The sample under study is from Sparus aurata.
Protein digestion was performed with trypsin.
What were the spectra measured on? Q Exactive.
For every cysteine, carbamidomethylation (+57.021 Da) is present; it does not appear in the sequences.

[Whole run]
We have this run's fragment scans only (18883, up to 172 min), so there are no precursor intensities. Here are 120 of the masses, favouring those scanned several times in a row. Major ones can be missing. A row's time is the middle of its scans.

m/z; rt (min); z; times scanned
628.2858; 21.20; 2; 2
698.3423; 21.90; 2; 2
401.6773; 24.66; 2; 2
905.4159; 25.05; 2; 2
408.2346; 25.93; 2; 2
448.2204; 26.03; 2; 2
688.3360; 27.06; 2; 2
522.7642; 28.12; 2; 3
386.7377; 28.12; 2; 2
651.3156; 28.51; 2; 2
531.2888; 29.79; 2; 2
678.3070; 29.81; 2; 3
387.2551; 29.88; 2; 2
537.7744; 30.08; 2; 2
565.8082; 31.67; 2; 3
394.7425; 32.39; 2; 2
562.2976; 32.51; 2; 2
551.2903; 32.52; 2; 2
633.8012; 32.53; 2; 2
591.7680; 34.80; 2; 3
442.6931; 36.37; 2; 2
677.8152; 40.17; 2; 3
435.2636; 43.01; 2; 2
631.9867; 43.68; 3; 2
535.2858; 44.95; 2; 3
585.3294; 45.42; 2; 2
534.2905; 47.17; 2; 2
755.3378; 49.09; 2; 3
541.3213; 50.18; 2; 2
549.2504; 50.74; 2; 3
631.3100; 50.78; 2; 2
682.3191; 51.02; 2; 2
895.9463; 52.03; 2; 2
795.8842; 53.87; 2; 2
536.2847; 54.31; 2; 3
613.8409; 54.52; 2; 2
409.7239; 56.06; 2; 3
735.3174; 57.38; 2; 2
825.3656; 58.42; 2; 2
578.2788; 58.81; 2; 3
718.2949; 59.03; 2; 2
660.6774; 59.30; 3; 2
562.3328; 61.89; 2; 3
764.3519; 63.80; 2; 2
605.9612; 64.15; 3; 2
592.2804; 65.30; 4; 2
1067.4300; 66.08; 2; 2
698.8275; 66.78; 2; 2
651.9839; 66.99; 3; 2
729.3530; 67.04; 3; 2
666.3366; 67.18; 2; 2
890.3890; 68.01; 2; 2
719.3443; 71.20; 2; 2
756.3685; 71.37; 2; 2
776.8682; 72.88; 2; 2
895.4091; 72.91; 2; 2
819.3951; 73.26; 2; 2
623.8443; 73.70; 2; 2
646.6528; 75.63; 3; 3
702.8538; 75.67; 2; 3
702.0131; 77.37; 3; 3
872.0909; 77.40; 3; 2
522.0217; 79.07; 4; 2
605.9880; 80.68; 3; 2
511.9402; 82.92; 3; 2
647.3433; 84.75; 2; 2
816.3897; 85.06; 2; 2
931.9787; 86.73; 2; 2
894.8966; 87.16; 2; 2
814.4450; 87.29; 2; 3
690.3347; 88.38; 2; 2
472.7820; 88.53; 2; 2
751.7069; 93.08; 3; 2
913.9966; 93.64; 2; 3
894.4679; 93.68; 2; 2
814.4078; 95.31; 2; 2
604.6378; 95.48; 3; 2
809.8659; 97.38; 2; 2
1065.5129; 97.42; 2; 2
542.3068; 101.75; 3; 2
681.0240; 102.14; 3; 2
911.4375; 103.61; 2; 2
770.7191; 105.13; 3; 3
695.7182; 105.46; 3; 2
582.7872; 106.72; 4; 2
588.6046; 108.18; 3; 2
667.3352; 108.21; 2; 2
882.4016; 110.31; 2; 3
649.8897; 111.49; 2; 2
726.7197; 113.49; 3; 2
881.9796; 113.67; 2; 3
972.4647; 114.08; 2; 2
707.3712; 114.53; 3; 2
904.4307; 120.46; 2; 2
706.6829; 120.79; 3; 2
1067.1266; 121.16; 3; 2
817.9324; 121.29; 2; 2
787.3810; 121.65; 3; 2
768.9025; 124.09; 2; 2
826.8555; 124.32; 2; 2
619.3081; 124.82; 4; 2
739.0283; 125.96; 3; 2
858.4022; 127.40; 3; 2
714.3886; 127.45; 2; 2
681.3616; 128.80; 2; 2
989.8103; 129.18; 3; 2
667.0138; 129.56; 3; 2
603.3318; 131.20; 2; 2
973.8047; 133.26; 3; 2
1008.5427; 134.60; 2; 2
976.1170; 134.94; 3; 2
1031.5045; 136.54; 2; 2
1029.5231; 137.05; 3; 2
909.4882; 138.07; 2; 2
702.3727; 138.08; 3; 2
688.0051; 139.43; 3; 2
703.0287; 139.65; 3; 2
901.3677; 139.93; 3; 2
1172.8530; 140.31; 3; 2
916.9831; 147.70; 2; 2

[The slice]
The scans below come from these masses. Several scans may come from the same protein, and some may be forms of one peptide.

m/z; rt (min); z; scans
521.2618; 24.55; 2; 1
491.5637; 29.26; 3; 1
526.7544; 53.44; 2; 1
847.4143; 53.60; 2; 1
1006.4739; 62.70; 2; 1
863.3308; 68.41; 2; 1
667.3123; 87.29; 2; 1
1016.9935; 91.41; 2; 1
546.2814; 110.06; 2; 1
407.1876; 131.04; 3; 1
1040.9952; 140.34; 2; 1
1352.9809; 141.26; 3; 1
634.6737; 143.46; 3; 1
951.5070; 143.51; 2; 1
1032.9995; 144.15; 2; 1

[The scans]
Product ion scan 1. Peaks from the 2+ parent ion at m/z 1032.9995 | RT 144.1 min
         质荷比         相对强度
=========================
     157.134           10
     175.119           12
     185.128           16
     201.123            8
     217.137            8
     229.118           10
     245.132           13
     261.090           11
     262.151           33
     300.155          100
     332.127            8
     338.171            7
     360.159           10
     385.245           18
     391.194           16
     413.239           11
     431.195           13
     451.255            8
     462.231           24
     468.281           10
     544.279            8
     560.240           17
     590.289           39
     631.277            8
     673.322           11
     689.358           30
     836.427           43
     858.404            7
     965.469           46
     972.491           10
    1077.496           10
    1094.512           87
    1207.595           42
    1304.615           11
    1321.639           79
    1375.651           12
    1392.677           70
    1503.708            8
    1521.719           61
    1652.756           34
Ranked matches:
  LADLMEANLEEFVQAESR | 0.99
Protein: 2-aminomuconic semialdehyde dehydrogenase (ALDH8A1, A0A671W9X5)
Peak labels: 157.13 -> a2; 175.12 -> y1; 185.13 -> b2; 201.12 -> internal DL-CO; 217.14 -> internal LM-CO; 229.12 -> internal DL; 245.13 -> internal LM; 261.09 -> internal ME; 262.15 -> y2; 300.16 -> b3; 332.13 -> internal MEA; 360.16 -> internal DLM; 385.25 -> a4; 391.19 -> y3; 413.24 -> b4; 431.20 -> internal ADLM; 462.23 -> y4; 544.28 -> b5; 590.29 -> y5; 673.32 -> b6; 689.36 -> y6; 836.43 -> y7; 858.40 -> b8; 965.47 -> y8; 1094.51 -> y9; 1207.60 -> y10; 1304.62 -> y11-NH3; 1321.64 -> y11; 1375.65 -> y12-NH3; 1392.68 -> y12; 1503.71 -> y13-H2O; 1521.72 -> y13; 1652.76 -> y14

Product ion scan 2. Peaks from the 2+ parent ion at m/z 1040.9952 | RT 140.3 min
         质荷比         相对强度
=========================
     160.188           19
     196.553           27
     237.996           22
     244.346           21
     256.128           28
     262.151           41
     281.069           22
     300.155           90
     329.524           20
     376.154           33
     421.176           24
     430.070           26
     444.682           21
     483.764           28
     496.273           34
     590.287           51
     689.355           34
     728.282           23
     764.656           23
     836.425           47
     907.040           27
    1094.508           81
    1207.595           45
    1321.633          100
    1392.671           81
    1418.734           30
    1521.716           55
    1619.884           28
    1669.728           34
Compared with scan 1, the neutral mass is about 15.99 Da heavier. Shared peaks include scan 1's y5, y6, y7, y9, y10, y11, y12 and y13.
Ranked matches:
  LADLM(+15.99)EANLEEFVQAESR | 0.99
Protein: 2-aminomuconic semialdehyde dehydrogenase (ALDH8A1, A0A671W9X5)
Peak labels: 262.15 -> y2; 300.16 -> b3; 376.15 -> internal DLM(+15.99); 496.27 -> b5-CH4SO; 590.29 -> y5; 689.36 -> y6; 836.43 -> y7; 1094.51 -> y9; 1207.60 -> y10; 1321.63 -> y11; 1392.67 -> y12; 1521.72 -> y13

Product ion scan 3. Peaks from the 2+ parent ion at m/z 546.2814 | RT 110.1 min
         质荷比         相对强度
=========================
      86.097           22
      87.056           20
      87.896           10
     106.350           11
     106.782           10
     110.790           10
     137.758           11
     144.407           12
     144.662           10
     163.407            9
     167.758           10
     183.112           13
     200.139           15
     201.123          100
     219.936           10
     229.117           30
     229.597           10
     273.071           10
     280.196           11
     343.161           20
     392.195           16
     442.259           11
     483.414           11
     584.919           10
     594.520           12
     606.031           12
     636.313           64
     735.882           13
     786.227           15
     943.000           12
Ranked matches:
  DLNLPFGGMK | 0.90
Protein: 2-aminomuconic semialdehyde dehydrogenase (ALDH8A1, A0A671W9X5)
Peak labels: 86.10 -> immonium L/I; 87.06 -> immonium N; 201.12 -> a2; 229.12 -> b2; 343.16 -> b3; 392.20 -> y4; 636.31 -> y6

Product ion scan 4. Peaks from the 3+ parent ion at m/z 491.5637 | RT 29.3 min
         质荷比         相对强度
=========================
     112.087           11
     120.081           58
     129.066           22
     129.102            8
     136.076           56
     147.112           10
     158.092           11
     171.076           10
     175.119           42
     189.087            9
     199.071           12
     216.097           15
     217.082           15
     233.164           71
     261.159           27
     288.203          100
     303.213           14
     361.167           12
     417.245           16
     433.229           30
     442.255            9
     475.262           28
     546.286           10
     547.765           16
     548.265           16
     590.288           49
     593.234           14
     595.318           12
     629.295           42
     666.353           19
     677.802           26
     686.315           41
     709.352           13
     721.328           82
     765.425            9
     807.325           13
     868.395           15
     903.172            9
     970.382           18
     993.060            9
Ranked matches:
  TNYNDRYEEIR | 0.99
Protein: 60S ribosomal protein L7a (RPL7A, A0A671W8S7)
Peak labels: 112.09 -> immonium R-NH3; 136.08 -> immonium Y; 158.09 -> y1-NH3; 175.12 -> y1; 199.07 -> b2-NH3; 216.10 -> b2; 288.20 -> y2; 417.25 -> y3; 433.23 -> y6²⁺; 546.29 -> y4; 547.77 -> y8²⁺; 548.27 -> y8²⁺ iso1; 629.30 -> y9²⁺; 677.80 -> y10-NH3²⁺; 686.32 -> y10²⁺; 709.35 -> y5

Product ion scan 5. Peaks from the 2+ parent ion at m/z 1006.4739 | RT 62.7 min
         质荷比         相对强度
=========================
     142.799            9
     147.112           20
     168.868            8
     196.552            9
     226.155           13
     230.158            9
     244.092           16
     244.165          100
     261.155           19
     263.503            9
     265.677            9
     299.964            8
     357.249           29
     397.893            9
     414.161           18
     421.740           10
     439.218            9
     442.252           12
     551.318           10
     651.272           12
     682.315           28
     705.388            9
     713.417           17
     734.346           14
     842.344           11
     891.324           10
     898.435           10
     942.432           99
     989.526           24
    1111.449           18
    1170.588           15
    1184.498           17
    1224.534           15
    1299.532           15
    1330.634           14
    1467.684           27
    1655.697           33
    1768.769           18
Ranked matches:
  SEGGTIHCGEGVDQLDLPK | 0.99
Protein: 2-aminomuconic semialdehyde dehydrogenase (ALDH8A1, A0A671W9X5)
Peak labels: 147.11 -> y1; 226.16 -> y2-H2O; 244.09 -> internal DQ; 244.17 -> y2; 357.25 -> y3; 414.16 -> b5-H2O; 682.32 -> b7; 713.42 -> y6; 734.35 -> y13²⁺; 842.34 -> b8; 898.44 -> y17²⁺; 1170.59 -> y11; 1184.50 -> b12; 1299.53 -> b13; 1330.63 -> y12; 1467.68 -> y13; 1655.70 -> b16; 1768.77 -> b17

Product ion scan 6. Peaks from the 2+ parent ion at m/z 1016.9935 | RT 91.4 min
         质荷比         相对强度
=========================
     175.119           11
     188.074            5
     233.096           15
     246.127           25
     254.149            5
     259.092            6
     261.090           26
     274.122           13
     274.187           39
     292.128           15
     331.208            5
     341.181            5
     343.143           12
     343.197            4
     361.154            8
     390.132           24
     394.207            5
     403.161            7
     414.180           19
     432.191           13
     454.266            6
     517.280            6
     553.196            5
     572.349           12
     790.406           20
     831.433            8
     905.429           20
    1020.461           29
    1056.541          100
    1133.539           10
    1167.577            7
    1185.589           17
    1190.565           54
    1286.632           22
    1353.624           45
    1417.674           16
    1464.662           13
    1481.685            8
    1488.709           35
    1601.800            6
Ranked matches:
  CISAIAMTEPGAGSDLQGVR | 0.99
Protein: Long-chain specific acyl-CoA dehydrogenase, mitochondrial (ACADL, A0A671WYB1)
Peak labels: 175.12 -> y1; 233.10 -> internal MT; 246.13 -> a2; 274.12 -> b2; 274.19 -> y2; 331.21 -> y3; 343.14 -> b3-H2O; 343.20 -> internal SAIA; 361.15 -> b3; 414.18 -> b4-H2O; 432.19 -> b4; 572.35 -> y5; 831.43 -> y8; 1056.54 -> y11; 1167.58 -> y12-H2O; 1185.59 -> y12; 1286.63 -> y13; 1417.67 -> y14; 1488.71 -> y15; 1601.80 -> y16
Probable co-eluting peptide: MEEYQYGLDDSSLNDVR (2+, m/z 1017.44): 261.09 -> b2; 390.13 -> b3; 553.20 -> b4; 790.41 -> y7; 905.43 -> y8; 1020.46 -> y9; 1133.54 -> y10; 1190.57 -> y11; 1353.62 -> y12; 1481.69 -> y13

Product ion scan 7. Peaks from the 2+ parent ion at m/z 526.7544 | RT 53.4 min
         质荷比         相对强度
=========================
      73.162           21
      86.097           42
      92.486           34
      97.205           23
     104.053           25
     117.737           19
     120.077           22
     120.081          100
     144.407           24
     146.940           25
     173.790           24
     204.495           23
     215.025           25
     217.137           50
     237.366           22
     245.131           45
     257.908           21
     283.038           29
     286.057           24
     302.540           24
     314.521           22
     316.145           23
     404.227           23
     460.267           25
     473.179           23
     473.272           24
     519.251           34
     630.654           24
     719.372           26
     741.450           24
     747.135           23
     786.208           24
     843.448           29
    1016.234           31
Ranked matches:
  GEFSLDTAGR | 0.90
Protein: Glycine--tRNA ligase (GARS1, A0A671WF47)
Peak labels: 86.10 -> immonium L/I; 120.08 -> immonium F; 404.23 -> y4; 519.25 -> y5; 719.37 -> y7

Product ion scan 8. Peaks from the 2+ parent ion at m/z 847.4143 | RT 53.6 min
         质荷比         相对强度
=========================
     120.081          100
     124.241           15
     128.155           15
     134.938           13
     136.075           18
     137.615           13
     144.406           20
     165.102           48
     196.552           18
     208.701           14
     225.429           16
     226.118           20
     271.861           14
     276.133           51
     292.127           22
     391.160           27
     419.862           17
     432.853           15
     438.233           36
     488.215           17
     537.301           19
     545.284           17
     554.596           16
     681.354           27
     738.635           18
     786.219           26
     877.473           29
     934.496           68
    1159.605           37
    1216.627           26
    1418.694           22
Ranked matches:
  FQDSGPQGPVGSVYQK | 0.99
Protein: Drebrin-like b (DBNL, A0A671YCF7)
Peak labels: 120.08 -> immonium F; 136.08 -> immonium Y; 226.12 -> internal PQ; 276.13 -> b2; 292.13 -> internal YQ; 391.16 -> b3; 438.23 -> y3; 537.30 -> y4; 681.35 -> y6; 877.47 -> y8; 934.50 -> y9; 1159.61 -> y11; 1216.63 -> y12; 1418.69 -> y14

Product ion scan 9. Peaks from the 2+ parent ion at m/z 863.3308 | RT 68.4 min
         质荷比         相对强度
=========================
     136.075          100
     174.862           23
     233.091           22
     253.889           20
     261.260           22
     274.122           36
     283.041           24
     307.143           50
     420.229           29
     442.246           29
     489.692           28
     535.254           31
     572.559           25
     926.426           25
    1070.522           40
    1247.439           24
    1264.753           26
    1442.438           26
Ranked matches:
  YNDCCSDYIDICK | 0.90
Protein: Uridylate-specific endoribonuclease (ENDOU, A0A671TIF3)
Peak labels: 136.08 -> immonium Y; 274.12 -> internal IC; 307.14 -> y2; 420.23 -> y3; 535.25 -> y4; 926.43 -> y7

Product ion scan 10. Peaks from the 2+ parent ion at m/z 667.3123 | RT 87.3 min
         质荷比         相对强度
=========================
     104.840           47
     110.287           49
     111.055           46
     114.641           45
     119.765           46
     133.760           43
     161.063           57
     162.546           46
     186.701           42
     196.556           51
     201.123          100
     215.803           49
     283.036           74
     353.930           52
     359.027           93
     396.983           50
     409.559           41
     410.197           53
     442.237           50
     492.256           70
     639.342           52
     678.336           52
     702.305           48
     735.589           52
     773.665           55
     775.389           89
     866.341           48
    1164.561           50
Ranked matches:
  DINTDPWPGYR | 0.90
Protein: Methionine aminopeptidase (METAP1, A0A671WVP5)
Peak labels: 201.12 -> a2; 492.26 -> y4; 678.34 -> y5; 775.39 -> y6

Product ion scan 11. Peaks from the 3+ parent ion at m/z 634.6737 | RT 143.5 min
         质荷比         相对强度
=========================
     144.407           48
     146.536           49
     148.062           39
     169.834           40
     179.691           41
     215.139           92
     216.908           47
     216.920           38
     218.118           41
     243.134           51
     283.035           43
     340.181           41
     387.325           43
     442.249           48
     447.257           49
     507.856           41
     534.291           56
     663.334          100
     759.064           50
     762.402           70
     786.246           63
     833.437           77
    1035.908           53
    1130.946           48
Ranked matches:
  ELLELEALSAAVESTGAAK | 0.90
Protein: Major vault protein (MVP, A0A671WGR6)
Peak labels: 215.14 -> a2; 243.13 -> b2; 447.26 -> y5; 534.29 -> y6; 663.33 -> y7; 762.40 -> y8; 833.44 -> y9

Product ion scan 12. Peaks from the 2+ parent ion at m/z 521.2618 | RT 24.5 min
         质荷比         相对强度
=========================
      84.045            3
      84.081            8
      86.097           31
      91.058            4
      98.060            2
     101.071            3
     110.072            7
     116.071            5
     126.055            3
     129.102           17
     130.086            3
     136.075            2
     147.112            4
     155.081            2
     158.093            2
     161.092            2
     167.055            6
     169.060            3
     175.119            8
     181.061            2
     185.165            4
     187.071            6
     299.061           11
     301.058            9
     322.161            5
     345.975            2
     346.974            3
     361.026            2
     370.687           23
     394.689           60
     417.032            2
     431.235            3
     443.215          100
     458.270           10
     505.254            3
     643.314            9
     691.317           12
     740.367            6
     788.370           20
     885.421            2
Ranked matches:
  GVPPGECAVR | 0.99
Protein: Betaine--homocysteine S-methyltransferase 1-like (LOC115582329, A0A671UW19)
Peak labels: 84.05 -> immonium E-H2O; 129.10 -> a2; 155.08 -> internal PG; 158.09 -> y1-NH3; 169.06 -> internal GE-H2O; 175.12 -> y1; 187.07 -> internal GE; 394.69 -> y7²⁺; 443.22 -> y8²⁺; 505.25 -> y4; 691.32 -> y6; 788.37 -> y7; 885.42 -> y8

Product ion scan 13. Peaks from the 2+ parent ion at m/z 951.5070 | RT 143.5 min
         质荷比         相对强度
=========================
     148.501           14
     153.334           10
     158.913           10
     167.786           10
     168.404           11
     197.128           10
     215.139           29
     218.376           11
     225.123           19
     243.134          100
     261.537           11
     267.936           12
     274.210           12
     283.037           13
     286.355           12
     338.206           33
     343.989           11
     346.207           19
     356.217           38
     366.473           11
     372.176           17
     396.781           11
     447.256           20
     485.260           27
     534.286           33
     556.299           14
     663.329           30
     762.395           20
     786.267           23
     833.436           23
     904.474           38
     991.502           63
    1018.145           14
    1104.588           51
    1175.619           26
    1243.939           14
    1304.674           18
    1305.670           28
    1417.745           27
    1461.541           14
The same neutral mass as scan 11, at another charge and at about the same time. Shared peaks include scan 11's b2, y5, y6, y7, y8 and y9.
Ranked matches:
  ELLELEALSAAVESTGAAK | 0.99
Protein: Major vault protein (MVP, A0A671WGR6)
Peak labels: 215.14 -> a2; 225.12 -> b2-H2O; 243.13 -> b2; 338.21 -> b3-H2O; 346.21 -> y4; 356.22 -> b3; 372.18 -> internal ELE; 447.26 -> y5; 485.26 -> b4; 534.29 -> y6; 663.33 -> y7; 762.40 -> y8; 833.44 -> y9; 904.47 -> y10; 991.50 -> y11; 1104.59 -> y12; 1175.62 -> y13; 1304.67 -> y14; 1305.67 -> y14 iso1; 1417.75 -> y15

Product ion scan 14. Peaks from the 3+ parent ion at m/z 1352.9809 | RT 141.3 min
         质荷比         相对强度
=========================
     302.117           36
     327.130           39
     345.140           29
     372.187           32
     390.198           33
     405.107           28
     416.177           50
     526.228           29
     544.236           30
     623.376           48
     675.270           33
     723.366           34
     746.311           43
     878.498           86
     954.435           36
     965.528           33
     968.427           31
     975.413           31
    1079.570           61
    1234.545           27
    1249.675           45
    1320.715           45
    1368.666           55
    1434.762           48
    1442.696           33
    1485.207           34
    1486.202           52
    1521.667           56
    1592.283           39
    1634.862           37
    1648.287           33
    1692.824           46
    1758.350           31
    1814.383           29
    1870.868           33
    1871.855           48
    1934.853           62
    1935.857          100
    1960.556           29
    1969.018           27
Ranked matches:
  GDTAAQMAQTLSFGCGEGVHADFASLNAGINSPSASYILK | 0.90
Protein: Leukocyte elastase inhibitor (SERPINB1, A0A671VW89)
Peak labels: 327.13 -> b4-H2O; 345.14 -> b4; 372.19 -> internal TAAQ; 416.18 -> b5; 526.23 -> b6-H2O; 544.24 -> b6; 623.38 -> y5; 675.27 -> b7; 746.31 -> b8; 878.50 -> y8; 965.53 -> y9; 975.41 -> b10; 1079.57 -> y10; 1249.68 -> y12; 1320.72 -> y13; 1434.76 -> y14; 1485.21 -> y29²⁺; 1592.28 -> y31²⁺; 1634.86 -> y16
Probable co-eluting peptide: DCENSYPGM(+15.99)ITDAMFCAGYLEGGK (2+, m/z 1351.55): 390.20 -> y4; 405.11 -> b3; 723.37 -> y7; 954.44 -> y9

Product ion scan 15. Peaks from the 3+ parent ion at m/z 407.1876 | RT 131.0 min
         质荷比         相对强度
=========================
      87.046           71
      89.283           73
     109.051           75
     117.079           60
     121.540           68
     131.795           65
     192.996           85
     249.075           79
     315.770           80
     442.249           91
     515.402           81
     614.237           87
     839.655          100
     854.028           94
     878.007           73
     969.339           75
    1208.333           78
Ranked matches: no reliable match

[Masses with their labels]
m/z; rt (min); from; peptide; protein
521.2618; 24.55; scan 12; GVPPGECAVR; Betaine--homocysteine S-methyltransferase 1-like (A0A671UW19)
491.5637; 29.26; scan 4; TNYNDRYEEIR; RPL7A
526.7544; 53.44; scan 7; GEFSLDTAGR; GARS1
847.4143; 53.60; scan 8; FQDSGPQGPVGSVYQK; DBNL
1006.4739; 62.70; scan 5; SEGGTIHCGEGVDQLDLPK; ALDH8A1
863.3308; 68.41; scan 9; YNDCCSDYIDICK; ENDOU
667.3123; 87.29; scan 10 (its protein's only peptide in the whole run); DINTDPWPGYR; METAP1 (rests on one peptide)
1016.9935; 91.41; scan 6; CISAIAMTEPGAGSDLQGVR; ACADL
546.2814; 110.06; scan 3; DLNLPFGGMK; ALDH8A1
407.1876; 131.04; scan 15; unknown; -
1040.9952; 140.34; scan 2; LADLM(+15.99)EANLEEFVQAESR; ALDH8A1
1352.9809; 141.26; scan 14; GDTAAQMAQTLSFGCGEGVHADFASLNAGINSPSASYILK; SERPINB1
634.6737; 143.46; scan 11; ELLELEALSAAVESTGAAK; MVP
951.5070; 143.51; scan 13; ELLELEALSAAVESTGAAK; MVP
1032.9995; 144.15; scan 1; LADLMEANLEEFVQAESR; ALDH8A1

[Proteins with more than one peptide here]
- Scans 1, 2, 3 and 5: 3 peptides of 2-aminomuconic semialdehyde dehydrogenase (ALDH8A1, A0A671W9X5). These scans cover residues 77-94, 348-366 and 453-462 of its 488 residues.